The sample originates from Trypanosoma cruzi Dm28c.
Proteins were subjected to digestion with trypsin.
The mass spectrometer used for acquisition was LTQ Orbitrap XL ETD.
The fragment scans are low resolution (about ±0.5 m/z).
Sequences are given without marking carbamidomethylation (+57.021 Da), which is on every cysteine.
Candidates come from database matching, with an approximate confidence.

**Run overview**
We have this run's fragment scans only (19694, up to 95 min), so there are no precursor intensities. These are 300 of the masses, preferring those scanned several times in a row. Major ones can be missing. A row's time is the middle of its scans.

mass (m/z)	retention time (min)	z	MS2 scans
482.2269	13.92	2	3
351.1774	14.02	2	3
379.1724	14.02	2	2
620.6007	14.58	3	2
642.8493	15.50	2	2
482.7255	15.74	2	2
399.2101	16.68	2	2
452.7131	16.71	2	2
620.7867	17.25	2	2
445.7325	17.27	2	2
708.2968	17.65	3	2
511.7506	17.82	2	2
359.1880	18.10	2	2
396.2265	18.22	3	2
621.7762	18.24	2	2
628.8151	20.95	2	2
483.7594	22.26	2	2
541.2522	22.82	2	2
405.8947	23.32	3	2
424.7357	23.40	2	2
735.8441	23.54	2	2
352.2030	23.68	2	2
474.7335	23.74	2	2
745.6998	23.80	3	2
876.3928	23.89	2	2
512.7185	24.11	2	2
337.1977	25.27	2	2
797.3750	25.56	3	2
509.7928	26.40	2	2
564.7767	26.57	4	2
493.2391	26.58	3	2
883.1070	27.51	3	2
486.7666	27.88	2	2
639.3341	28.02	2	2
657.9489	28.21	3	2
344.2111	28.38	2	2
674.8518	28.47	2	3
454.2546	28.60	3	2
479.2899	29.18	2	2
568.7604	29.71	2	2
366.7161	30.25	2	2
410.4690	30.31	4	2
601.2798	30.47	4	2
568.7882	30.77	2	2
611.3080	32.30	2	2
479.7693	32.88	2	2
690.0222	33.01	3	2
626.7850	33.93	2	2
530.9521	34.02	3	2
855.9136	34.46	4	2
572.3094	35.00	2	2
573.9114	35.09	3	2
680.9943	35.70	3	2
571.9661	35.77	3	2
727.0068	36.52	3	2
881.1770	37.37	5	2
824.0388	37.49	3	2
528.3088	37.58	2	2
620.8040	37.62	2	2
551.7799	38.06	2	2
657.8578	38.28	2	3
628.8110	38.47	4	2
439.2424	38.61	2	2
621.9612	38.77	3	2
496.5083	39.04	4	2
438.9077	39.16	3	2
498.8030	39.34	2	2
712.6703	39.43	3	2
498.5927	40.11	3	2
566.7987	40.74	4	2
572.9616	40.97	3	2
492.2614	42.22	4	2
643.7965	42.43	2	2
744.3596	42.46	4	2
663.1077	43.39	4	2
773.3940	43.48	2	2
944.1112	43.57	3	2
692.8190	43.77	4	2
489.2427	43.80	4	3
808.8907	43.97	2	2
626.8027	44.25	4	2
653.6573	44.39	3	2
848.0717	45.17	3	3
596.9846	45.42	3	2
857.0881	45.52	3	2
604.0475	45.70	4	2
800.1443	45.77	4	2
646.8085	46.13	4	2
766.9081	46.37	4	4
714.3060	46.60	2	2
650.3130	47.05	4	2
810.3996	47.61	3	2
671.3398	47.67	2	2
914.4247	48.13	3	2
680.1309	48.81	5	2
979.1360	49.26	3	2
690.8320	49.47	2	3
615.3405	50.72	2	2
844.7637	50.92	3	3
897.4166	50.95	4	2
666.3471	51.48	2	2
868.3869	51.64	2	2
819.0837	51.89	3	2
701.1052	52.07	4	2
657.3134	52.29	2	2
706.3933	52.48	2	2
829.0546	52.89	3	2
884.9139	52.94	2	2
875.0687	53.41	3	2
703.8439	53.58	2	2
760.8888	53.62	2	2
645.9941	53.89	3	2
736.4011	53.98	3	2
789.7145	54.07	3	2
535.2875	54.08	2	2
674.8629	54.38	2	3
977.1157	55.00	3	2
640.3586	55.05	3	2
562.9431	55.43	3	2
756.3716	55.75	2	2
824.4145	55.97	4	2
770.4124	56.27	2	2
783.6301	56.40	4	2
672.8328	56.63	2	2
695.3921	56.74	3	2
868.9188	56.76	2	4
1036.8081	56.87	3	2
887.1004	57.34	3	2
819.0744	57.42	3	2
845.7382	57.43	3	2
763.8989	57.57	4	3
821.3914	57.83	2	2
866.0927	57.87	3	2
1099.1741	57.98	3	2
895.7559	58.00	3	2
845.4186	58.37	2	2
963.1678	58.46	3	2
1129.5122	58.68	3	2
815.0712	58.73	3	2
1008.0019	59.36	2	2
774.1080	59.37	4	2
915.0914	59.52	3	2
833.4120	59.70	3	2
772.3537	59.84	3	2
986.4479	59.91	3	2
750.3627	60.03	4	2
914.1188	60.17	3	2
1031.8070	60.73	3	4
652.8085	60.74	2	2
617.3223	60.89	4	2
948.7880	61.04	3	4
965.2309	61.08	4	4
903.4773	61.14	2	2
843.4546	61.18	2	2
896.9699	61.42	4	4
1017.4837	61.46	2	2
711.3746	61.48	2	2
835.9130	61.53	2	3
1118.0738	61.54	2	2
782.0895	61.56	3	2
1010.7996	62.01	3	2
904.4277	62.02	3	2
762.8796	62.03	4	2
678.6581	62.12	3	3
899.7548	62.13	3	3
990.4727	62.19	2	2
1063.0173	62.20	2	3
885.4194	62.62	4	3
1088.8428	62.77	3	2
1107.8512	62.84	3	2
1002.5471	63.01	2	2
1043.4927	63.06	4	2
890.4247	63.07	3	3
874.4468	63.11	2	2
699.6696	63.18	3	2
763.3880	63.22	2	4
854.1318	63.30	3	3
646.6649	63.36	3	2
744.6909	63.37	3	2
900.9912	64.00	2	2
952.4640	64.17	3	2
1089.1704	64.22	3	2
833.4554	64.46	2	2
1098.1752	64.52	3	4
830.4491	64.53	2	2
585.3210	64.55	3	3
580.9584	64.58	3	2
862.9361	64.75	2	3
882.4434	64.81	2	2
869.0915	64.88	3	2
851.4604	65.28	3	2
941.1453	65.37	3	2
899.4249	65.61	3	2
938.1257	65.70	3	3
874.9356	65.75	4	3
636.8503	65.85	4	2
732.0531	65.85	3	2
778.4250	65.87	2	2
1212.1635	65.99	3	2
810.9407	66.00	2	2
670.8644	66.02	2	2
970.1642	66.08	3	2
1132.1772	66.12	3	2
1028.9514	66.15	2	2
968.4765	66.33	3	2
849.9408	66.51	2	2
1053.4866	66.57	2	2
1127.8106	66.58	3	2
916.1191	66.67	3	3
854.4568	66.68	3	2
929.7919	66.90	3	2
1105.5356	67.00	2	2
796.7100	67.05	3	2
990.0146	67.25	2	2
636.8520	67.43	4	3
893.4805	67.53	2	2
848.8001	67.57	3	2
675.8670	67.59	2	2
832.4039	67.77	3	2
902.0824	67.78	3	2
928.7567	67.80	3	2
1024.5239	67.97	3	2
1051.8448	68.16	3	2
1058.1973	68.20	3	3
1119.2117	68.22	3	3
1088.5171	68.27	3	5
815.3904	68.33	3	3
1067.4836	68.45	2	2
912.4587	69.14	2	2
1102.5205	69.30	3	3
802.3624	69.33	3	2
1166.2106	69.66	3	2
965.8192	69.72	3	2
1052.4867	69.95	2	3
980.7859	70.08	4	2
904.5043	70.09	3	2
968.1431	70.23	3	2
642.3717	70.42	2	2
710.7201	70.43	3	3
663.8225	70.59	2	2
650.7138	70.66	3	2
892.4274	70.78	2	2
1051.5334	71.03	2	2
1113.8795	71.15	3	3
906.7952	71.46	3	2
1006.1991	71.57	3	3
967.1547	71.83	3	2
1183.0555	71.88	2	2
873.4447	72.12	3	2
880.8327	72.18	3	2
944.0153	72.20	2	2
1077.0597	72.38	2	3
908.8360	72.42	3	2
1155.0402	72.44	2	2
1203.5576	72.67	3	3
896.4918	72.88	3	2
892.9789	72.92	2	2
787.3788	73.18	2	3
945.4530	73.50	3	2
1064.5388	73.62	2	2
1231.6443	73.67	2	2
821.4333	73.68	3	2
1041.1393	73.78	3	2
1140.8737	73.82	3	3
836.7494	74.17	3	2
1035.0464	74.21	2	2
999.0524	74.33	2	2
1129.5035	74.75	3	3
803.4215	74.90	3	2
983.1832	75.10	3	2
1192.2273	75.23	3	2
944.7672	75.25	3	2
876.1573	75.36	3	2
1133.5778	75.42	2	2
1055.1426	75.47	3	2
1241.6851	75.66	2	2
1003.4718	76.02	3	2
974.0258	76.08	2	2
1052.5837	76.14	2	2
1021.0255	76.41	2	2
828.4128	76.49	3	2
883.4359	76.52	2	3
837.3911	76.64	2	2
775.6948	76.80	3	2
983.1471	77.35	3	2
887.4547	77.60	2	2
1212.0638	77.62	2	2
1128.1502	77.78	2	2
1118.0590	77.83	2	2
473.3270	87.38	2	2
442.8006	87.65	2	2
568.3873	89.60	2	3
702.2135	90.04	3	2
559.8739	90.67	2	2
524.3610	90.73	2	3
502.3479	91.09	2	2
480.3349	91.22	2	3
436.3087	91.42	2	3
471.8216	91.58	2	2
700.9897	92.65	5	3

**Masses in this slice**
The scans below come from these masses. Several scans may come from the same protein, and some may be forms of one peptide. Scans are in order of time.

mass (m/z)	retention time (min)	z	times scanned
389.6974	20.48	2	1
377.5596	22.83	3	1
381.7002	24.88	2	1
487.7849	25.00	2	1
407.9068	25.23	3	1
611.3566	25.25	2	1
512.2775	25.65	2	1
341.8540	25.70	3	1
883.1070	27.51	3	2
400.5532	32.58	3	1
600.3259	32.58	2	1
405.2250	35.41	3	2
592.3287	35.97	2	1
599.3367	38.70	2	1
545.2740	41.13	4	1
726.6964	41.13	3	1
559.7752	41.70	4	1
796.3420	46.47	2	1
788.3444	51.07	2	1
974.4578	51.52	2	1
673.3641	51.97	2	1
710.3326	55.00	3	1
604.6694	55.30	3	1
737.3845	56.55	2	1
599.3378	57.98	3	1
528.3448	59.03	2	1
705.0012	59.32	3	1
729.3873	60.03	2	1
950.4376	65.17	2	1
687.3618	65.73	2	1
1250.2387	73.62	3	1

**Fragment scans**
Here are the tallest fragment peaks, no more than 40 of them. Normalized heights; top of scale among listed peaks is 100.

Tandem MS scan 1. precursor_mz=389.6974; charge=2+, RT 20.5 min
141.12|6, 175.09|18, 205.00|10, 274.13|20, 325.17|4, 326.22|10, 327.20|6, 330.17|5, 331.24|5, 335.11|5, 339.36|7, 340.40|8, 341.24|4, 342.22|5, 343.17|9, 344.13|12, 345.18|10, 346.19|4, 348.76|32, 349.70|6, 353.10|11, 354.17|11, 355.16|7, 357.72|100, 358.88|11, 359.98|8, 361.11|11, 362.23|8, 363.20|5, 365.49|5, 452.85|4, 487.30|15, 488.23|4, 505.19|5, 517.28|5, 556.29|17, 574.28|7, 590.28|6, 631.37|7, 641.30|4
Match: M[+15.9949]GSNVVR - 0.99
Source protein: Plasma membrane ATPase (C4B63_97g36, A0A2V2UT56)
Ion assignments: 274.13 = y2; 175.09 = y1; 556.29 = y5-H2O; 487.30 = y4; 205.00 = b2; 574.28 = y5; 631.37 = y6; 505.19 = b5

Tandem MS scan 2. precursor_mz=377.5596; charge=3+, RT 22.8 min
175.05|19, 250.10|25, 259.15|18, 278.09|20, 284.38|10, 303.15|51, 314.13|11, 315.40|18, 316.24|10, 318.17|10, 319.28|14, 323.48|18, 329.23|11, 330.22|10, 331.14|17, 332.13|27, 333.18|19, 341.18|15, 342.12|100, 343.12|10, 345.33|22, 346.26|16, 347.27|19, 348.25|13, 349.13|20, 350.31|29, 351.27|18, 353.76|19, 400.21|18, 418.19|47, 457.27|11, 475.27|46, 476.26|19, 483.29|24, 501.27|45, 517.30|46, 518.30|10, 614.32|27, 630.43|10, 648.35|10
Match: RTAATLVDKR - 0.99
Source protein: Plasma membrane ATPase (C4B63_97g36, A0A2V2UT56)
Ion assignments: 303.15 = y2; 418.19 = y3; 517.30 = y4; 501.27 = b5; 614.32 = b6; 175.05 = y1; 259.15 = y4^2+; 400.21 = b4; 329.23 = b3; 630.43 = y5; 518.30 = y4 M+1

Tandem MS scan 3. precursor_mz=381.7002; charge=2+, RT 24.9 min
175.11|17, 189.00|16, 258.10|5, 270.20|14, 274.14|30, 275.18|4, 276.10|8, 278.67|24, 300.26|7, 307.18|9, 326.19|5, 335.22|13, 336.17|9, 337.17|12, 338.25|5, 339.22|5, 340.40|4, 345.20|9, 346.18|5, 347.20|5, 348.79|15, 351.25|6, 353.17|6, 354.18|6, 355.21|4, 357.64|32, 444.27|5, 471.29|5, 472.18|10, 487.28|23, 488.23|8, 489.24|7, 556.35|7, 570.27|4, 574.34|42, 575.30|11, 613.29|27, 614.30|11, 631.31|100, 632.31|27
Compared with scan 1, the neutral mass is about 15.99 Da lighter. The peaks in common include that scan's y1, y2, y4, y5 and y6. Moved by the same mass: scan 1's b2 to 189.00, b5 to 489.24.
Match: MGSNVVR - 0.99
Source protein: Plasma membrane ATPase (C4B63_97g36, A0A2V2UT56)
Ion assignments: 631.31 = y6; 574.34 = y5; 274.14 = y2; 632.31 = y6 M+1; 613.29 = y6-H2O; 487.28 = y4; 175.11 = y1; 189.00 = b2; 575.30 = y5 M+1; 472.18 = b5-NH3; 488.23 = y4 M+1; 276.10 = b3; 489.24 = b5; 556.35 = y5-H2O; 258.10 = b3-H2O; 471.29 = b5-H2O; 570.27 = b6-H2O

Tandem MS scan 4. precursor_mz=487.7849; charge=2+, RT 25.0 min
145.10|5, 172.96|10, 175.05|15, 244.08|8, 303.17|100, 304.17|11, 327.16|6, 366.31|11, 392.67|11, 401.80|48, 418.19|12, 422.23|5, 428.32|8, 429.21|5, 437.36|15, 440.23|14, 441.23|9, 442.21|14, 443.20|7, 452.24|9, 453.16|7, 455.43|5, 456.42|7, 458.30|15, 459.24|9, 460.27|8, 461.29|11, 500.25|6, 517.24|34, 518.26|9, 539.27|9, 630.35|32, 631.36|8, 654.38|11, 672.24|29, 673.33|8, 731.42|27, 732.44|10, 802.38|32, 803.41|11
Relative to scan 2, the neutral mass is about 156.10 Da lighter. The peaks in common include scan 2's y1, y2, y3, y4 and y5. Shifted by that mass: scan 2's b3 to 172.96 (b2 here), b4 to 244.08 (b3 here), b6 to 458.30 (b5 here).
Match: TAATLVDKR - 0.99
Source protein: Plasma membrane ATPase (C4B63_97g36, A0A2V2UT56)
Ion assignments: 303.17 = y2; 401.80 = y7^2+; 517.24 = y4; 802.38 = y7; 630.35 = y5; 672.24 = b7; 731.42 = y6; 437.36 = y8^2+; 175.05 = y1; 458.30 = b5; 440.23 = b5-H2O; 418.19 = y3; 654.38 = b7-H2O; 803.41 = y7 M+1; 366.31 = y6^2+; 732.44 = y6 M+1; 172.96 = b2; 518.26 = y4 M+1; 539.27 = b6-H2O; 631.36 = y5 M+1; 428.32 = y8-H2O^2+; 244.08 = b3; 673.33 = b7 M+1; 500.25 = y4-NH3; 327.16 = b4-H2O; 145.10 = a2

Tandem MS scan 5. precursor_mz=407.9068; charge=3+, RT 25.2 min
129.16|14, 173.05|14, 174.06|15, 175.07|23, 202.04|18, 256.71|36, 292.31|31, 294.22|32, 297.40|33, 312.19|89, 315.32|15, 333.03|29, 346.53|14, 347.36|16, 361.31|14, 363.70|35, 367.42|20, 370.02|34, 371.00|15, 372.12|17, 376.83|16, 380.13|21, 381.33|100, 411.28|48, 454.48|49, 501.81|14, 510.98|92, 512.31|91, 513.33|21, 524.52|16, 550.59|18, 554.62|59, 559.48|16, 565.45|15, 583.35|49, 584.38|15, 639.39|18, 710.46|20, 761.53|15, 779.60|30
Match: NSLKPVATVHR - 0.99
Source protein: Plasma membrane ATPase (C4B63_97g36, A0A2V2UT56)
Ion assignments: 510.98 = y9^2+; 512.31 = y4; 312.19 = y2; 554.62 = y10^2+; 454.48 = y8^2+; 583.35 = y5; 411.28 = y3; 256.71 = y4^2+; 370.02 = y10^3+; 294.22 = y2-H2O; 292.31 = y5^2+; 779.60 = y7; 175.07 = y1; 513.33 = y4 M+1; 710.46 = b7; 639.39 = b6; 202.04 = b2; 524.52 = b10^2+; 174.06 = a2; 315.32 = b3; 584.38 = y5 M+1; 501.81 = y9-H2O^2+

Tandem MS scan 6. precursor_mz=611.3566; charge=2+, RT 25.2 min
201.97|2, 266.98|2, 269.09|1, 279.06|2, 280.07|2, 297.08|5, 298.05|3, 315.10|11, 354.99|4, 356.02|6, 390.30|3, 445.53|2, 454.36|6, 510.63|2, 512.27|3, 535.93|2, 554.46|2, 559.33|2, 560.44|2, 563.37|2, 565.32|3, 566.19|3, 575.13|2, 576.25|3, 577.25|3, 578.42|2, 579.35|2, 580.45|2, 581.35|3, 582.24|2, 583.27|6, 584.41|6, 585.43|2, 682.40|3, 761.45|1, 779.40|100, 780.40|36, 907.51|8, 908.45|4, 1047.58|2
Same neutral mass as scan 5, in a different charge state and at about the same time. Shared peaks include that scan's b3, y4, y5, y7, y8^2+ and y10^2+.
Match: NSLKPVATVHR - 0.99
Source protein: Plasma membrane ATPase (C4B63_97g36, A0A2V2UT56)
Ion assignments: 779.40 = y7; 780.40 = y7 M+1; 315.10 = b3; 907.51 = y8; 583.27 = y5; 454.36 = y8^2+; 297.08 = b3-H2O; 908.45 = y8 M+1; 390.30 = y7^2+; 512.27 = y4; 565.32 = y5-H2O; 554.46 = y10^2+; 1047.58 = b10; 761.45 = y7-H2O

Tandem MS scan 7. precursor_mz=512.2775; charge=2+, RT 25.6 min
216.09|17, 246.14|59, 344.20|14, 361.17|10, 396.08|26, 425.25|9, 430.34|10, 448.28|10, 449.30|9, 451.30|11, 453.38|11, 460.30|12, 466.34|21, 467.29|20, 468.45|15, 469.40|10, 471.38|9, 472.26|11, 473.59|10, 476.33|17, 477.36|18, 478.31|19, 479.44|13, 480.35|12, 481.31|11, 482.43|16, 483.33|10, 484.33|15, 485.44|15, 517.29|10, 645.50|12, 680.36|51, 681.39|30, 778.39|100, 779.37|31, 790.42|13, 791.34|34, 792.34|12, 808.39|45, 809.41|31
Match: SKQYGVDVK - 0.99
Source protein: Plasma membrane ATPase (C4B63_97g36, A0A2V2UT56)
Ion assignments: 778.39 = b7; 246.14 = y2; 680.36 = y6; 808.39 = y7; 791.34 = y7-NH3; 779.37 = b7 M+1; 681.39 = y6 M+1; 216.09 = b2; 344.20 = b3; 790.42 = y7-H2O; 792.34 = y7-NH3 M+1; 460.30 = y4; 361.17 = y3; 517.29 = y5

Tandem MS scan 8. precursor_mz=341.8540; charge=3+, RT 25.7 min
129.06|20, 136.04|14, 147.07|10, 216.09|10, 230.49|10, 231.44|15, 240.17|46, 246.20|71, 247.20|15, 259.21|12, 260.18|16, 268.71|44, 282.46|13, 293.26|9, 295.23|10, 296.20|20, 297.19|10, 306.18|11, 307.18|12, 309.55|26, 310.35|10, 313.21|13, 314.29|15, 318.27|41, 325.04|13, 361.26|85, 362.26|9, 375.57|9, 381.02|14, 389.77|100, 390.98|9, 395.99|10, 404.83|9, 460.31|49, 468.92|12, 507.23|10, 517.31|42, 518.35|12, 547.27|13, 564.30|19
Same neutral mass as scan 7, in a different charge state and at about the same time. Shared peaks include scan 7's b2, y2, y3, y4 and y5.
Match: SKQYGVDVK - 0.99
Source protein: Plasma membrane ATPase (C4B63_97g36, A0A2V2UT56)
Ion assignments: 389.77 = b7^2+; 361.26 = y3; 246.20 = y2; 460.31 = y4; 517.31 = y5; 564.30 = b5; 136.04 = immonium Y; 259.21 = y5^2+; 468.92 = y8^2+; 518.35 = y5 M+1; 216.09 = b2; 507.23 = b4; 147.07 = y1; 404.83 = y7^2+; 362.26 = y3 M+1

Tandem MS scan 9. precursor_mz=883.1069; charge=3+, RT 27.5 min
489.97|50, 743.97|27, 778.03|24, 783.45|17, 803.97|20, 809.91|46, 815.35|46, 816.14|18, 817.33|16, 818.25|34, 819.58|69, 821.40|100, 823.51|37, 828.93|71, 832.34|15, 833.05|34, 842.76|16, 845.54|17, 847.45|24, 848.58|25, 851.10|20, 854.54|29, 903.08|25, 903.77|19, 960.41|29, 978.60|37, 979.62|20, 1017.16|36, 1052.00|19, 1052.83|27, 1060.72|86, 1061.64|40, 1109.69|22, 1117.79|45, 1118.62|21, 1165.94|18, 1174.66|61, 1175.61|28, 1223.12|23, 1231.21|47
Match: SVLNNSNNGNFNEQHPPQKPQKR - 0.90
Source protein: Plasma membrane ATPase (C4B63_97g36, A0A2V2UT56)
Ion assignments: 821.40 = y21^3+; 1060.72 = y18^2+ or b19^2+; 1174.66 = y20^2+; 489.97 = y8^2+; 1231.21 = y21^2+; 1117.79 = y19^2+; 978.60 = y8; 1017.16 = y17^2+; 960.41 = y16^2+ or y8-H2O; 743.97 = y12^2+; 903.08 = y15^2+; 979.62 = y8 M+1; 783.45 = y20^3+

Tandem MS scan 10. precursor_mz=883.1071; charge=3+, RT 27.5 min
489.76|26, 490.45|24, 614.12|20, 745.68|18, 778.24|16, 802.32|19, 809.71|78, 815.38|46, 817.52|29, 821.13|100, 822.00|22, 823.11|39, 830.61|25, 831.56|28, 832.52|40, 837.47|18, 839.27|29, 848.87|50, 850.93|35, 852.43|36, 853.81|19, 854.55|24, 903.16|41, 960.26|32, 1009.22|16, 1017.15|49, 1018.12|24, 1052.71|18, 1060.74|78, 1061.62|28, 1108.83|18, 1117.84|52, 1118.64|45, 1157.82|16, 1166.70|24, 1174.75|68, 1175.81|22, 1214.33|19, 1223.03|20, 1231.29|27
Same precursor as scan 9 and at about the same time. Shared peaks include that scan's y8^2+, y15^2+, y17^2+, y19^2+, y20^2+, y21^2+ and y21^3+.
Match: SVLNNSNNGNFNEQHPPQKPQKR - 0.90
Source protein: Plasma membrane ATPase (C4B63_97g36, A0A2V2UT56)
Ion assignments: 821.13 = y21^3+; 1060.74 = y18^2+ or b19^2+; 1174.75 = y20^2+; 1117.84 = y19^2+; 1017.15 = y17^2+; 903.16 = y15^2+; 960.26 = y16^2+; 817.52 = y13^2+; 1231.29 = y21^2+; 489.76 = y8^2+; 745.68 = y19^3+

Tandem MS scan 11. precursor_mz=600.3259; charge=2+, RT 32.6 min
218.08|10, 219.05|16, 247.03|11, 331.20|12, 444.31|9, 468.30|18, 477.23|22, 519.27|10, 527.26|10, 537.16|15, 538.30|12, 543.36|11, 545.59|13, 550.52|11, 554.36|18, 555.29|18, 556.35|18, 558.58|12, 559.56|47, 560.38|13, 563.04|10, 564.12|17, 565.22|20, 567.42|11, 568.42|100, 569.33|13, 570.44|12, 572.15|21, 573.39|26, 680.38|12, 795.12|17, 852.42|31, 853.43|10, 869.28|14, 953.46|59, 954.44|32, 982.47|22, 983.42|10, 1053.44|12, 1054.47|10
Match: M[+15.9949]VTGDHVLIAK - 0.99
Source protein: a variant or close relative of Plasma membrane ATPase (C4B63_97g36, A0A2V2UT56)
Ion assignments: 953.46 = y9; 954.44 = y9 M+1; 852.42 = y8; 477.23 = y9^2+; 982.47 = b9; 219.05 = a2; 869.28 = b8; 331.20 = y3; 680.38 = y6; 1053.44 = b10; 543.36 = y5; 247.03 = b2; 983.42 = b9 M+1; 527.26 = b10^2+ or y10^2+; 853.43 = y8 M+1; 1054.47 = b10 M+1; 218.08 = y2; 444.31 = y4

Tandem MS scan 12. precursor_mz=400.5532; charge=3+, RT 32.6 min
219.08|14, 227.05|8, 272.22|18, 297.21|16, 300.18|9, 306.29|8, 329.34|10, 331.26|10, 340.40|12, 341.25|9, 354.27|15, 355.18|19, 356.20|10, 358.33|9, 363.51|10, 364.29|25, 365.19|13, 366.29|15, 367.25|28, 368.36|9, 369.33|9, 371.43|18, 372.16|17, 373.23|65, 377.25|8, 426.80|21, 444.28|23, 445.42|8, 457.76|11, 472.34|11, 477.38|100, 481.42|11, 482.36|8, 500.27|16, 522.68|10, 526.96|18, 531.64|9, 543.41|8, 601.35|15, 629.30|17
Same neutral mass as scan 11, in a different charge state and at about the same time. Recurring here: that scan's y3, y4, y5 and y9^2+.
Match: M[+15.9949]VTGDHVLIAK - 0.99
Source protein: a variant or close relative of Plasma membrane ATPase (C4B63_97g36, A0A2V2UT56)
Ion assignments: 477.38 = y9^2+; 444.28 = y4; 272.22 = y5^2+; 526.96 = y10^2+; 219.08 = a2; 331.26 = y3; 329.34 = b6^2+; 543.41 = y5; 445.42 = y4 M+1

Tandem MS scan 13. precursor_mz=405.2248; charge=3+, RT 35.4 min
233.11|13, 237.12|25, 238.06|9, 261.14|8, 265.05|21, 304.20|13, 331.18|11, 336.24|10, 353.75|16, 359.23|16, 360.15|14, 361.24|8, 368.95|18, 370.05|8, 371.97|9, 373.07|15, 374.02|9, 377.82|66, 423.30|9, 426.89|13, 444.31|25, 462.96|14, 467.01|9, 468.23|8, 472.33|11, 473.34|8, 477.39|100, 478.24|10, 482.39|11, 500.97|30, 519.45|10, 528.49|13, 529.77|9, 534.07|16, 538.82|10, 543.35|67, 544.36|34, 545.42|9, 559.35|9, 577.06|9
Match: M[+15.9949]ITGDHVLIAK - 0.98
Source protein: Plasma membrane ATPase (C4B63_97g36, A0A2V2UT56)
Ion assignments: 477.39 = y9^2+; 543.35 = y5; 444.31 = y4; 233.11 = a2; 426.89 = y8^2+; 331.18 = y3; 336.24 = b6^2+; 261.14 = b2

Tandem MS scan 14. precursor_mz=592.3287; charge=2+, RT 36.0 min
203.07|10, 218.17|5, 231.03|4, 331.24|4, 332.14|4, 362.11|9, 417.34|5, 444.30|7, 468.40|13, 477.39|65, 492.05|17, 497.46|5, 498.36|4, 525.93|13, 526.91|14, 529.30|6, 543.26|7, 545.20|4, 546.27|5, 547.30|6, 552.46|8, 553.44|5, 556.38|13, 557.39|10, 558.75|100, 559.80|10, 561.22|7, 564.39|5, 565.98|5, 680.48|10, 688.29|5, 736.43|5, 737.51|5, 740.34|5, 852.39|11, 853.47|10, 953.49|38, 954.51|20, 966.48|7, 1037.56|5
Compared with scan 11, the neutral mass is about 15.99 Da lighter. The peaks in common include that scan's y2, y3, y4, y5, y6, y8, y9 and y9^2+. Shifted by that mass: that scan's b2 to 231.03, b9 to 966.48, b10 to 1037.56.
Match: MVTGDHVLIAK - 0.99
Source protein: a variant or close relative of Plasma membrane ATPase (C4B63_97g36, A0A2V2UT56)
Ion assignments: 477.39 = y9^2+; 953.49 = y9; 954.51 = y9 M+1; 526.91 = y10^2+; 468.40 = y9-H2O^2+; 852.39 = y8; 203.07 = a2; 680.48 = y6; 966.48 = b9; 543.26 = y5; 444.30 = y4; 1037.56 = b10; 218.17 = y2; 740.34 = b7; 332.14 = b3; 231.03 = b2; 331.24 = y3

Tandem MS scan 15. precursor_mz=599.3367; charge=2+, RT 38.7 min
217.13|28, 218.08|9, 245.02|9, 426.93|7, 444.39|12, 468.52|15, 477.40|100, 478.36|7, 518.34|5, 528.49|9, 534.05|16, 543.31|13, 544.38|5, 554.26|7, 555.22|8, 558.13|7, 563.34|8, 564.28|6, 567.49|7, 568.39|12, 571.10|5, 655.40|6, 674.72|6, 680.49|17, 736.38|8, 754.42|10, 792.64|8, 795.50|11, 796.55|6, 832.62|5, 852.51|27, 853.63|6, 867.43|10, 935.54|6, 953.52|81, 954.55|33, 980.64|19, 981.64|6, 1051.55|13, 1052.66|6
Compared with scan 13, this peptide measures about 15.99 Da lighter. Shared peaks include scan 13's y4, y5, y8^2+ and y9^2+. Moved by the same mass: that scan's b2 to 245.02.
Match: MITGDHVLIAK - 0.99
Source protein: Plasma membrane ATPase (C4B63_97g36, A0A2V2UT56)
Ion assignments: 477.40 = y9^2+; 953.52 = y9; 954.55 = y9 M+1; 217.13 = a2; 852.51 = y8; 980.64 = b9; 680.49 = y6; 534.05 = y10^2+; 468.52 = y9-H2O^2+; 543.31 = y5; 1051.55 = b10; 444.39 = y4; 795.50 = y7; 867.43 = b8; 754.42 = b7; 245.02 = b2; 736.38 = b7-H2O; 426.93 = y8^2+; 935.54 = y9-H2O; 1052.66 = b10 M+1; 655.40 = b6; 981.64 = b9 M+1; 853.63 = y8 M+1; 796.55 = y7 M+1; 544.38 = y5 M+1; 518.34 = b5

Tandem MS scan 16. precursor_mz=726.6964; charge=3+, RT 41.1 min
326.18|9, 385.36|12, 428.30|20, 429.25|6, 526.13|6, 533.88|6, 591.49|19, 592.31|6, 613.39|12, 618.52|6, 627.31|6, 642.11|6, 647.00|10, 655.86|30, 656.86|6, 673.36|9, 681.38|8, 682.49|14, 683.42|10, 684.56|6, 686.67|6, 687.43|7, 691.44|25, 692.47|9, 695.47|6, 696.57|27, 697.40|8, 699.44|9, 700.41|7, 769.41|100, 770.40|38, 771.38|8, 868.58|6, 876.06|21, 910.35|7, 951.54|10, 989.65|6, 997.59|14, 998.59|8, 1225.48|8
Match: AISEHKEDGVDEVPMLPPSK - 0.90
Source protein: Plasma membrane ATPase (C4B63_97g36, A0A2V2UT56)
Ion assignments: 769.41 = y7; 770.40 = y7 M+1; 655.86 = b12^2+; 696.57 = b13-H2O^2+; 876.06 = b16^2+; 428.30 = y4; 591.49 = b11^2+; 997.59 = y9; 385.36 = y7^2+; 647.00 = b12-H2O^2+; 998.59 = y9 M+1; 910.35 = b8; 533.88 = b10^2+; 868.58 = y8; 429.25 = y4 M+1

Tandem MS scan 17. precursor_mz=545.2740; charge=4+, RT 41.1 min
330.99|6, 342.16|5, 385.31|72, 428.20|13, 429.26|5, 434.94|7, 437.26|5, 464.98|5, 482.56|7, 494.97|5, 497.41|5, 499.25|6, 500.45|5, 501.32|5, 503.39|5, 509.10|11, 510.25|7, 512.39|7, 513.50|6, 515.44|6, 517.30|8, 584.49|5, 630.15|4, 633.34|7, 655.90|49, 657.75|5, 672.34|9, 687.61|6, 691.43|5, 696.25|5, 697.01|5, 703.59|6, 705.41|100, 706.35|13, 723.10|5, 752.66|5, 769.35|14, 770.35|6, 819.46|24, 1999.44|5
Same neutral mass as scan 16, at another charge and at about the same time. The peaks in common include scan 16's b12^2+, y4, y7 and y7^2+.
Match: AISEHKEDGVDEVPMLPPSK - 0.90
Source protein: Plasma membrane ATPase (C4B63_97g36, A0A2V2UT56)
Ion assignments: 705.41 = b13^2+; 385.31 = y7^2+; 655.90 = b12^2+; 819.46 = b15^2+; 769.35 = y7; 428.20 = y4; 672.34 = y6; 434.94 = y8^2+; 499.25 = y9^2+; 330.99 = y3; 770.35 = y7 M+1; 696.25 = b13-H2O^2+; 584.49 = b16^3+; 429.26 = y4 M+1

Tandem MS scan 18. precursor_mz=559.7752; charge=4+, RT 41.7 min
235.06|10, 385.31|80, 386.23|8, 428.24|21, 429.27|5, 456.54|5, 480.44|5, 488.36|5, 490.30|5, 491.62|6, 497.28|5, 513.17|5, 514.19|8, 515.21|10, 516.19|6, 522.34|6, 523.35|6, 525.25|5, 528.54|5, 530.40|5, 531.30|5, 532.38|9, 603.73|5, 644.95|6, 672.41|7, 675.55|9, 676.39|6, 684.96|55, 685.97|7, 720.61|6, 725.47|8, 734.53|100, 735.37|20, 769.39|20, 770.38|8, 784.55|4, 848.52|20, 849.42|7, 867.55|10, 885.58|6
Match: AISEHKEDDVDEVPMLPPSK - 0.90
Source protein: a variant or close relative of Plasma membrane ATPase (C4B63_97g36, A0A2V2UT56)
Ion assignments: 734.53 = b13^2+; 385.31 = y7^2+; 684.96 = b12^2+ or y18^3+; 428.24 = y4; 769.39 = y7; 848.52 = b15^2+; 725.47 = b13-H2O^2+; 770.38 = y7 M+1; 672.41 = y6; 523.35 = y5-H2O; 429.27 = y4 M+1

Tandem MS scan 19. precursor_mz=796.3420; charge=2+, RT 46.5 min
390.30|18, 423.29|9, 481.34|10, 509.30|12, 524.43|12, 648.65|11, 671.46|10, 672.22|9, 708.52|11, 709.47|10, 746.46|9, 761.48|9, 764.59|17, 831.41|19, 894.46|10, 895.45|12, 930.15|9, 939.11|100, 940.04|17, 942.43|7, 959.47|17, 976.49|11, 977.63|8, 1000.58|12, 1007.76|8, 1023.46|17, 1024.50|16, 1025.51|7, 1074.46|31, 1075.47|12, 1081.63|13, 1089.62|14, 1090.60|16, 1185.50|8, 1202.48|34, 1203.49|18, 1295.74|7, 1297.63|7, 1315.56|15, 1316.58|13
Match: M[+15.9949]EIQDQCFTFEK - 0.99
Source protein: Plasma membrane ATPase (C4B63_97g36, A0A2V2UT56)
Ion assignments: 1202.48 = y9; 1074.46 = y8; 831.41 = y6; 390.30 = b3; 1203.49 = y9 M+1; 959.47 = y7; 1315.56 = y10; 524.43 = y4; 1075.47 = y8 M+1; 671.46 = y5; 423.29 = y3; 761.48 = b6; 1185.50 = y9-NH3; 1297.63 = y10-H2O; 942.43 = y7-NH3

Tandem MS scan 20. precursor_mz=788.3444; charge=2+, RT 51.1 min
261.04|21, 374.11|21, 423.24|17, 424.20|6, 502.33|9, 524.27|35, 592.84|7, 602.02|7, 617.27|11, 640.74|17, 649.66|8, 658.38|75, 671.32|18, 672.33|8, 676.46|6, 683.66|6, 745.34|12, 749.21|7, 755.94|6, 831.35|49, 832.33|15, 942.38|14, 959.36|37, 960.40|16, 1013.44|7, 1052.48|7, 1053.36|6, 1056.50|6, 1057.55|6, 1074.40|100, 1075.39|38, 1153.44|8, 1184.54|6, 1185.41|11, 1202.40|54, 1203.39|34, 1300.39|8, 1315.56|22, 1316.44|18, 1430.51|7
Compared with scan 19, this peptide measures about 16.00 Da lighter. Recurring here: that scan's y3, y4, y5, y6, y7, y8, y9 and y10. Moved by the same mass: that scan's b3 to 374.11, b6 to 745.34.
Match: MEIQDQCFTFEK - 0.99
Source protein: Plasma membrane ATPase (C4B63_97g36, A0A2V2UT56)
Ion assignments: 1074.40 = y8; 658.38 = y10^2+; 1202.40 = y9; 831.35 = y6; 1075.39 = y8 M+1; 959.36 = y7; 524.27 = y4; 1203.39 = y9 M+1; 1315.56 = y10; 374.11 = b3; 261.04 = b2; 671.32 = y5; 1316.44 = y10 M+1; 423.24 = y3; 960.40 = y7 M+1; 832.33 = y6 M+1; 942.38 = y7-NH3; 745.34 = b6; 1185.41 = y9-NH3; 617.27 = b5; 502.33 = b4; 1300.39 = b10; 672.33 = y5 M+1; 1153.44 = b9; 592.84 = y9-H2O^2+; 1052.48 = b8; 602.02 = y9^2+; 1056.50 = y8-H2O; 424.20 = y3 M+1; 1184.54 = y9-H2O; 1053.36 = b8 M+1

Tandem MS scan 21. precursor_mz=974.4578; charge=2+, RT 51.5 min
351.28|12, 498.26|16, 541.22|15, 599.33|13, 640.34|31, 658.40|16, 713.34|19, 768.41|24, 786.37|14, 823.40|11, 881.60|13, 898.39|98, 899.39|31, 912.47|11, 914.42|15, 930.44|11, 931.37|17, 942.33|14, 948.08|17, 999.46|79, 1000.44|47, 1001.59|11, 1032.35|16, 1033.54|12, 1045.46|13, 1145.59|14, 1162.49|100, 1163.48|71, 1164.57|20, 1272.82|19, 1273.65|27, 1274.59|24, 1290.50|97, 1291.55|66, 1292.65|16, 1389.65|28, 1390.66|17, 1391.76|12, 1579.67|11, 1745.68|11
Match: GEVDGTVQYTGQNTFFGK - 0.99
Source protein: Plasma membrane ATPase (C4B63_97g36, A0A2V2UT56)
Ion assignments: 1162.49 = y10; 898.39 = y8; 1290.50 = y11; 999.46 = y9; 1163.48 = y10 M+1; 1291.55 = y11 M+1; 1000.44 = y9 M+1; 899.39 = y8 M+1; 640.34 = b7-H2O; 1389.65 = y12; 1273.65 = y11-NH3; 1274.59 = y11-NH3 M+1; 768.41 = b8-H2O; 713.34 = y6; 1390.66 = y12 M+1; 931.37 = b9-H2O; 1032.35 = b10-H2O; 658.40 = b7; 498.26 = y4; 541.22 = b6-H2O; 786.37 = b8; 1145.59 = y10-NH3; 881.60 = y16^2+; 599.33 = y5; 1033.54 = b10-H2O M+1; 351.28 = y3; 823.40 = y7-H2O; 1579.67 = b15-H2O

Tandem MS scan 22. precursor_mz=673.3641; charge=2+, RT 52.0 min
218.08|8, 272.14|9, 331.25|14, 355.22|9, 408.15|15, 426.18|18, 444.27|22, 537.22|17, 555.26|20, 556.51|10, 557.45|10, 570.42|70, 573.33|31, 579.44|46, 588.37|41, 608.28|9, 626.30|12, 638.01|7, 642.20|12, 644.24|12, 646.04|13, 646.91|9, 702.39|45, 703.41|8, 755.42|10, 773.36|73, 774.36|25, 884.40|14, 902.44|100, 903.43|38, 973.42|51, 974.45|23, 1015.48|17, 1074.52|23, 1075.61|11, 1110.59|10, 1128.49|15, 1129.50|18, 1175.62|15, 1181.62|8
Match: GLTTAEAEELLAK - 0.99
Source protein: Plasma membrane ATPase (C4B63_97g36, A0A2V2UT56)
Ion assignments: 902.44 = y8; 773.36 = y7 or b8; 973.42 = y9; 579.44 = y11-H2O^2+; 702.39 = y6; 588.37 = y11^2+; 903.43 = y8 M+1; 573.33 = y5; 974.45 = y9 M+1; 1074.52 = y10; 444.27 = b5 or y4; 555.26 = b6-H2O; 426.18 = b5-H2O; 1015.48 = b10; 1128.49 = b11; 1175.62 = y11; 331.25 = y3; 884.40 = b9-H2O; 626.30 = b7-H2O; 644.24 = b7; 1075.61 = y10 M+1; 1110.59 = b11-H2O; 755.42 = y7-H2O or b8-H2O; 355.22 = b4-H2O; 272.14 = b3; 218.08 = y2; 1181.62 = b12-H2O; 703.41 = y6 M+1

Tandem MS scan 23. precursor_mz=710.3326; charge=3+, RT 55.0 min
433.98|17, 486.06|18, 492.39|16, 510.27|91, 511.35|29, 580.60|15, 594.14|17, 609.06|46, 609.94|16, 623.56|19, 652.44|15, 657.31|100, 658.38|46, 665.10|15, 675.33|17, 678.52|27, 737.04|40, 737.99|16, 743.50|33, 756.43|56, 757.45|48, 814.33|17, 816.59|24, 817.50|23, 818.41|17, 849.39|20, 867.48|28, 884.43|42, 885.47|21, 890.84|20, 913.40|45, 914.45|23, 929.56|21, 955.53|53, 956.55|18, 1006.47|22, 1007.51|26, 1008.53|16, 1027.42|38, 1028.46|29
Match: YGEM[+15.9949]M[+15.9949]LGVGGFAQVFPEHK - 0.99
Source protein: Plasma membrane ATPase (C4B63_97g36, A0A2V2UT56)
Ion assignments: 657.31 = y5; 510.27 = y4; 756.43 = y6; 955.53 = y8; 609.06 = y11^2+; 913.40 = b8; 884.43 = y7; 737.04 = b14^2+; 1027.42 = b10; 743.50 = y14^2+; 1028.46 = b10 M+1; 511.35 = y4 M+1; 867.48 = y7-NH3; 914.45 = b8 M+1; 885.47 = y7 M+1; 623.56 = b12^2+; 956.55 = y8 M+1; 486.06 = b9^2+; 814.33 = b7; 594.14 = y16^3+; 580.60 = y10^2+

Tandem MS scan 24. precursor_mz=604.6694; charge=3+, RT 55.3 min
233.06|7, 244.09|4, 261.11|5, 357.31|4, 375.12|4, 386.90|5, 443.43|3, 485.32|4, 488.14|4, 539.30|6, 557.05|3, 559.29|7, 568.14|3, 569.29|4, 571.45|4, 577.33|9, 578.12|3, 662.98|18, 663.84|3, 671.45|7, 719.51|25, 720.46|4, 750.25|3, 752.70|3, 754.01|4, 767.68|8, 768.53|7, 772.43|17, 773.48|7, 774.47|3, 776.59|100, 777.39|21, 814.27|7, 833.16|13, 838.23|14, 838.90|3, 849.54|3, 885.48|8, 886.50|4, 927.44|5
Match: M[+15.9949]LNLDPNILTADKLPK - 0.99
Source protein: Plasma membrane ATPase (C4B63_97g36, A0A2V2UT56)
Ion assignments: 776.59 = y14^2+; 719.51 = y13^2+ or b13-H2O^2+; 662.98 = y12^2+; 772.43 = y7; 833.16 = y15^2+; 767.68 = y14-H2O^2+; 885.48 = y8; 773.48 = y7 M+1; 233.06 = a2; 814.27 = b7; 671.45 = y6; 261.11 = b2; 927.44 = b8; 375.12 = b3; 488.14 = b4; 357.31 = y3; 244.09 = y2; 571.45 = b10^2+; 886.50 = y8 M+1; 485.32 = y4; 557.05 = y10^2+; 443.43 = y8^2+

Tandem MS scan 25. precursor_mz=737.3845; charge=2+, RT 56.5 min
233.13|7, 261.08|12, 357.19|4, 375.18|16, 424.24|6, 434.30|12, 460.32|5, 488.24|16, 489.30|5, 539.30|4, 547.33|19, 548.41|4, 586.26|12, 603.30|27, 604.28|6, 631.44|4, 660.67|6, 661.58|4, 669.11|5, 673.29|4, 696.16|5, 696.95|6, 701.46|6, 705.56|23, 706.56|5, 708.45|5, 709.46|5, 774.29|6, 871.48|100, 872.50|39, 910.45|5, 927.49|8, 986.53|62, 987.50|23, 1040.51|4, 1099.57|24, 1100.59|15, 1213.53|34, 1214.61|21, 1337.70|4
Relative to scan 24, the neutral mass is about 338.23 Da lighter. The peaks in common include that scan's b2, b3, b4 and b8. Moved by the same mass: scan 24's y7 to 434.30 (y4 here), y8 to 547.33 (y5 here).
Match: M[+15.9949]LNLDPNILTADK - 0.99
Source protein: Plasma membrane ATPase (C4B63_97g36, A0A2V2UT56)
Ion assignments: 871.48 = y8; 986.53 = y9; 872.50 = y8 M+1; 1213.53 = y11; 603.30 = b5; 1099.57 = y10; 987.50 = y9 M+1; 1214.61 = y11 M+1; 547.33 = y5; 375.18 = b3; 488.24 = b4; 1100.59 = y10 M+1; 261.08 = b2; 434.30 = y4; 586.26 = b5-NH3; 927.49 = b8; 233.13 = a2; 604.28 = b5 M+1; 910.45 = b8-NH3; 489.30 = b4 M+1; 460.32 = a4; 1040.51 = b9; 548.41 = y5 M+1; 357.19 = b3-H2O

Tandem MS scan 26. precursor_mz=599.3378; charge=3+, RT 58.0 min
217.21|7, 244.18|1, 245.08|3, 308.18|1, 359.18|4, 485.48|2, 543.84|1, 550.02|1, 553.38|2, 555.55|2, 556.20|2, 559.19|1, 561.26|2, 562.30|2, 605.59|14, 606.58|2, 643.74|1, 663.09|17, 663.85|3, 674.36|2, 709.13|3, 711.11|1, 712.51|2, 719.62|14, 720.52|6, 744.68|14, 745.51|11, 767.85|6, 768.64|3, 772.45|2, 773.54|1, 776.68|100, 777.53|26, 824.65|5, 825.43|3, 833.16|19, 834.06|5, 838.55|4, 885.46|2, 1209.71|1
Relative to scan 24, the neutral mass is about 15.99 Da lighter. The peaks in common include that scan's y7, y12^2+, y14^2+ and y15^2+. Moved by the same mass: that scan's b2 to 245.08, b3 to 359.18.
Match: MLNLDPNILTADKLPK - 0.99
Source protein: Plasma membrane ATPase (C4B63_97g36, A0A2V2UT56)
Ion assignments: 776.68 = y14^2+; 833.16 = y15^2+; 663.09 = y12^2+; 605.59 = y11^2+; 719.62 = y13^2+; 217.21 = a2; 359.18 = b3; 245.08 = b2; 772.45 = y7; 773.54 = y7 M+1; 1209.71 = y11

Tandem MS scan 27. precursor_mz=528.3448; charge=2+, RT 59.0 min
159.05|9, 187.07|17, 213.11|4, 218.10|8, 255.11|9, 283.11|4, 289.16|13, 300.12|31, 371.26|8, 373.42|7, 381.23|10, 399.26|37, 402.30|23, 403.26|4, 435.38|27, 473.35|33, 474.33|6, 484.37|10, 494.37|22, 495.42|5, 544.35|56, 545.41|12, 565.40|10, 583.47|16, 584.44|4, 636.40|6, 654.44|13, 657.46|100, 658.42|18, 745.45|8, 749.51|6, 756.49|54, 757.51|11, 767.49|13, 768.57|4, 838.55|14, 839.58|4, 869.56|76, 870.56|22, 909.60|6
Match: SVLVLAALAAK - 0.99
Source protein: Plasma membrane ATPase (C4B63_97g36, A0A2V2UT56)
Ion assignments: 657.46 = y7; 869.56 = y9; 544.35 = y6; 756.49 = y8; 399.26 = b4; 473.35 = y5; 300.12 = b3; 435.38 = y9^2+; 402.30 = y4; 870.56 = y9 M+1; 494.37 = b5-H2O; 658.42 = y7 M+1; 187.07 = b2; 583.47 = b6; 838.55 = b9; 767.49 = b8; 654.44 = b7; 289.16 = y3; 545.41 = y6 M+1; 757.51 = y8 M+1; 381.23 = b4-H2O; 484.37 = a5; 565.40 = b6-H2O; 159.05 = a2; 218.10 = y2; 371.26 = a4; 909.60 = b10; 749.51 = b8-H2O; 474.33 = y5 M+1; 636.40 = b7-H2O; 495.42 = b5-H2O M+1; 839.58 = b9 M+1; 584.44 = b6 M+1; 403.26 = y4 M+1; 768.57 = b8 M+1

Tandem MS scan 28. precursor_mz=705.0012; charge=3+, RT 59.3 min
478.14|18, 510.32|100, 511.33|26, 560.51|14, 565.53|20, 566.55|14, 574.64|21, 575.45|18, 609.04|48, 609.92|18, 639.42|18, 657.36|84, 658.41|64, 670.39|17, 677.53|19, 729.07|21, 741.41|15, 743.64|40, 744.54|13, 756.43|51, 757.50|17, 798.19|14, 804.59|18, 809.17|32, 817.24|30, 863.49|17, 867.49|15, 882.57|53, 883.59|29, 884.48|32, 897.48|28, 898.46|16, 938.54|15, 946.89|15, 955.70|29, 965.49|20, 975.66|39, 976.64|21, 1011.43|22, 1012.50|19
Relative to scan 23, this peptide measures about 15.99 Da lighter. The peaks in common include scan 23's y4, y5, y6, y7, y11^2+ and y14^2+. Moved by the same mass, divided by the ion's charge: scan 23's b8 to 897.48, b10 to 1011.43, b14^2+ to 729.07.
Match: YGEMM[+15.9949]LGVGGFAQVFPEHK - 0.50; else YGEM[+15.9949]MLGVGGFAQVFPEHK - 0.45
The peaks do not settle the modification site.
Source protein: Plasma membrane ATPase (C4B63_97g36, A0A2V2UT56)
Ion assignments for the first candidate: 510.32 = y4; 657.36 = y5; 882.57 = y16^2+; 756.43 = y6; 609.04 = y11^2+; 743.64 = y14^2+; 975.66 = y18^2+; 884.48 = y7; 817.24 = y15^2+; 897.48 = b8; 511.33 = y4 M+1; 1011.43 = b10; 729.07 = b14^2+; 670.39 = b13-H2O^2+; 757.50 = y6 M+1; 898.46 = b8 M+1; 946.89 = y17^2+; 741.41 = b6; 867.49 = y7-NH3

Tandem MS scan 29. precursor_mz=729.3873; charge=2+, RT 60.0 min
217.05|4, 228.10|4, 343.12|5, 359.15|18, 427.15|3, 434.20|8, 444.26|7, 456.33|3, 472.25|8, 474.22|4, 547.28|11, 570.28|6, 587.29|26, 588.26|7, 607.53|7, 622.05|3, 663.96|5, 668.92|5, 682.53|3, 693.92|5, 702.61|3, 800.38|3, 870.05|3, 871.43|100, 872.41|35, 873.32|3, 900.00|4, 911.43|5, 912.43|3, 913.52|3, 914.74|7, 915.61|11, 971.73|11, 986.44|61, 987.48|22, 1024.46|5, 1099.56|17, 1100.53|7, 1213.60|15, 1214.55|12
Relative to scan 25, the neutral mass is about 15.99 Da lighter. Shared peaks include scan 25's y4, y5, y8, y9, y10 and y11. Moved by the same mass: that scan's b3 to 359.15, b4 to 472.25, b5 to 587.29, b8 to 911.43, b9 to 1024.46.
Match: MLNLDPNILTADK - 0.99
Source protein: Plasma membrane ATPase (C4B63_97g36, A0A2V2UT56)
Ion assignments: 871.43 = y8; 986.44 = y9; 872.41 = y8 M+1; 587.29 = b5; 987.48 = y9 M+1; 359.15 = b3; 1099.56 = y10; 1213.60 = y11; 1214.55 = y11 M+1; 547.28 = y5; 434.20 = y4; 472.25 = b4; 588.26 = b5 M+1; 1100.53 = y10 M+1; 444.26 = a4; 607.53 = y11^2+; 570.28 = b5-NH3; 1024.46 = b9; 911.43 = b8; 663.96 = y12^2+; 217.05 = a2; 228.10 = b2-NH3; 912.43 = b8 M+1

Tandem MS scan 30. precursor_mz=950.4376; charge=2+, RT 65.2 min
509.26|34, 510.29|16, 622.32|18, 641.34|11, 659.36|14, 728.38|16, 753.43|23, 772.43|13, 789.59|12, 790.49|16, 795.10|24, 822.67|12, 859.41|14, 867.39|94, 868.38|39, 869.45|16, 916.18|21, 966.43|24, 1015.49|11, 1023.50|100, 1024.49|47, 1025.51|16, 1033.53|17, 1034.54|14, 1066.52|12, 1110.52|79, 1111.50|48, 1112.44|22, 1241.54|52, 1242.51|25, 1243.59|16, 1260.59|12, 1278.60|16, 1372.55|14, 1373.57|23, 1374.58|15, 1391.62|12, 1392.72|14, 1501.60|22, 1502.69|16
Match: LTAIEMMSGVNMLCSDK - 0.99
Source protein: Plasma membrane ATPase (C4B63_97g36, A0A2V2UT56)
Ion assignments: 1023.50 = y9; 867.39 = y7; 1110.52 = y10; 1241.54 = y11; 1111.50 = y10 M+1; 1024.49 = y9 M+1; 868.38 = y7 M+1; 509.26 = y4; 1242.51 = y11 M+1; 966.43 = y8; 753.43 = y6; 1501.60 = y13; 622.32 = y5; 1033.53 = b10; 1278.60 = b12; 790.49 = b7; 1502.69 = y13 M+1; 1034.54 = b10 M+1; 1372.55 = y12; 859.41 = b8-H2O; 659.36 = b6; 772.43 = b7-H2O; 1391.62 = b13; 1260.59 = b12-H2O; 1015.49 = b10-H2O; 641.34 = b6-H2O

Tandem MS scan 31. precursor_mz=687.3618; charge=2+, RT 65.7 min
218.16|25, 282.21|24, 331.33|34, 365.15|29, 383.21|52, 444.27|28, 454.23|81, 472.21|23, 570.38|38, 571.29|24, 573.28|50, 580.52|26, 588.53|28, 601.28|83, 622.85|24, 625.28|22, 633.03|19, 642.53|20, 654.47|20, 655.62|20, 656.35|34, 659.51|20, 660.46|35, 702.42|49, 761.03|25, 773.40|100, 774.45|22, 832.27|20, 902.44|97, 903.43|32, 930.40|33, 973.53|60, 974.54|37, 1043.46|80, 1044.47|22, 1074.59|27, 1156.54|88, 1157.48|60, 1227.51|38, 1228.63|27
Relative to scan 22, this peptide measures about 28.00 Da heavier. Shared peaks include that scan's y2, y3, y5, y6, y8, y9, y10 and y11^2+. Moved by the same mass: that scan's b10 to 1043.46, b11 to 1156.54.
Match: [+27.9949]-GLTTAEAEELLAK - 0.85
Source protein: Plasma membrane ATPase (C4B63_97g36, A0A2V2UT56)
Ion assignments: 773.40 = y7; 902.44 = y8; 1156.54 = b11; 601.28 = b6; 454.23 = b5-H2O; 1043.46 = b10; 973.53 = y9; 1157.48 = b11 M+1; 383.21 = b4-H2O; 573.28 = y5; 702.42 = y6; 1227.51 = b12; 974.54 = y9 M+1; 331.33 = y3; 930.40 = b9; 903.43 = y8 M+1; 444.27 = y4; 588.53 = y11^2+; 1074.59 = y10; 1228.63 = b12 M+1; 218.16 = y2; 282.21 = b3-H2O; 472.21 = b5; 774.45 = y7 M+1; 1044.47 = b10 M+1

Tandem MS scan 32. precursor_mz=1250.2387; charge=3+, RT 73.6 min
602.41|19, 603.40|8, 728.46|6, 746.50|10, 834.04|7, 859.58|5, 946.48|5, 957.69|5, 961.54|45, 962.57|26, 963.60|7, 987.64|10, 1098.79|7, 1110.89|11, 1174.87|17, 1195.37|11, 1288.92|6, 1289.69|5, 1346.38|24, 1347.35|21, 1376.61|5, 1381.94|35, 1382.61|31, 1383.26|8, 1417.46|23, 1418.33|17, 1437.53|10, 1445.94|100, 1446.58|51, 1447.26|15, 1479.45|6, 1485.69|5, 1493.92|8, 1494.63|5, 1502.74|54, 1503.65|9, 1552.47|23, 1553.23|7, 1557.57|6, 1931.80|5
Match: DALDTMVLGAADLDECDNYTQTEFVPFDPTTKR - 0.90
Source protein: Plasma membrane ATPase (C4B63_97g36, A0A2V2UT56)
Ion assignments: 1445.94 = y25^2+; 961.54 = y8; 1381.94 = y23^2+; 962.57 = y8 M+1; 1346.38 = y22^2+; 1417.46 = y24^2+; 602.41 = y5; 1174.87 = y19^2+; 1437.53 = y12 or y25-NH3^2+; 987.64 = b10; 746.50 = b7; 603.40 = y5 M+1; 834.04 = y14^2+; 1288.92 = y21^2+; 728.46 = b7-H2O

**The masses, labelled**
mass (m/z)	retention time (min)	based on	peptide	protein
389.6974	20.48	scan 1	M[+15.9949]GSNVVR	Plasma membrane ATPase (A0A2V2UT56)
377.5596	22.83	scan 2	RTAATLVDKR	Plasma membrane ATPase (A0A2V2UT56)
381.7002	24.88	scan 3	MGSNVVR	Plasma membrane ATPase (A0A2V2UT56)
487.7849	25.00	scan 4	TAATLVDKR	Plasma membrane ATPase (A0A2V2UT56)
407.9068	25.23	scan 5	NSLKPVATVHR	Plasma membrane ATPase (A0A2V2UT56)
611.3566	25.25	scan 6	NSLKPVATVHR	Plasma membrane ATPase (A0A2V2UT56)
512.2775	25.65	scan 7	SKQYGVDVK	Plasma membrane ATPase (A0A2V2UT56)
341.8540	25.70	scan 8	SKQYGVDVK	Plasma membrane ATPase (A0A2V2UT56)
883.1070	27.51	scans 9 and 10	SVLNNSNNGNFNEQHPPQKPQKR	Plasma membrane ATPase (A0A2V2UT56)
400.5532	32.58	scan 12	M[+15.9949]VTGDHVLIAK	a variant or close relative of Plasma membrane ATPase (A0A2V2UT56)
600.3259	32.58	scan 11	M[+15.9949]VTGDHVLIAK	a variant or close relative of Plasma membrane ATPase (A0A2V2UT56)
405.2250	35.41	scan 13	M[+15.9949]ITGDHVLIAK	Plasma membrane ATPase (A0A2V2UT56)
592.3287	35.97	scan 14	MVTGDHVLIAK	a variant or close relative of Plasma membrane ATPase (A0A2V2UT56)
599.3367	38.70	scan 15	MITGDHVLIAK	Plasma membrane ATPase (A0A2V2UT56)
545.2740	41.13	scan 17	AISEHKEDGVDEVPMLPPSK	Plasma membrane ATPase (A0A2V2UT56)
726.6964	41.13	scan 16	AISEHKEDGVDEVPMLPPSK	Plasma membrane ATPase (A0A2V2UT56)
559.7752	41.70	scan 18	AISEHKEDDVDEVPMLPPSK	a variant or close relative of Plasma membrane ATPase (A0A2V2UT56)
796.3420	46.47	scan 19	M[+15.9949]EIQDQCFTFEK	Plasma membrane ATPase (A0A2V2UT56)
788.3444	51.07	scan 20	MEIQDQCFTFEK	Plasma membrane ATPase (A0A2V2UT56)
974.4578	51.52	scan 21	GEVDGTVQYTGQNTFFGK	Plasma membrane ATPase (A0A2V2UT56)
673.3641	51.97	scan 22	GLTTAEAEELLAK	Plasma membrane ATPase (A0A2V2UT56)
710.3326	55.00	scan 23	YGEM[+15.9949]M[+15.9949]LGVGGFAQVFPEHK	Plasma membrane ATPase (A0A2V2UT56)
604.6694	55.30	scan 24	M[+15.9949]LNLDPNILTADKLPK	Plasma membrane ATPase (A0A2V2UT56)
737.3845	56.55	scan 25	M[+15.9949]LNLDPNILTADK	Plasma membrane ATPase (A0A2V2UT56)
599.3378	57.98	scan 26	MLNLDPNILTADKLPK	Plasma membrane ATPase (A0A2V2UT56)
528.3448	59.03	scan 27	SVLVLAALAAK	Plasma membrane ATPase (A0A2V2UT56)
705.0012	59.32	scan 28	YGEMM[+15.9949]LGVGGFAQVFPEHK (site uncertain)	Plasma membrane ATPase (A0A2V2UT56)
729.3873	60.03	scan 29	MLNLDPNILTADK	Plasma membrane ATPase (A0A2V2UT56)
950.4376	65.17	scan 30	LTAIEMMSGVNMLCSDK	Plasma membrane ATPase (A0A2V2UT56)
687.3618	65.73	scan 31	[+27.9949]-GLTTAEAEELLAK	Plasma membrane ATPase (A0A2V2UT56)
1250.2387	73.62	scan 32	DALDTMVLGAADLDECDNYTQTEFVPFDPTTKR	Plasma membrane ATPase (A0A2V2UT56)

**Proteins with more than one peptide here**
- Scans 1, 2, 3, 4, 5, 6, 7, 8, 9, 10, 11, 12, 13, 14, 15, 16, 17, 18, 19, 20, 21, 22, 23, 24, 25, 26, 27, 28, 29, 30, 31 and 32: 19 peptides of Plasma membrane ATPase (C4B63_97g36, A0A2V2UT56) or of its close relatives.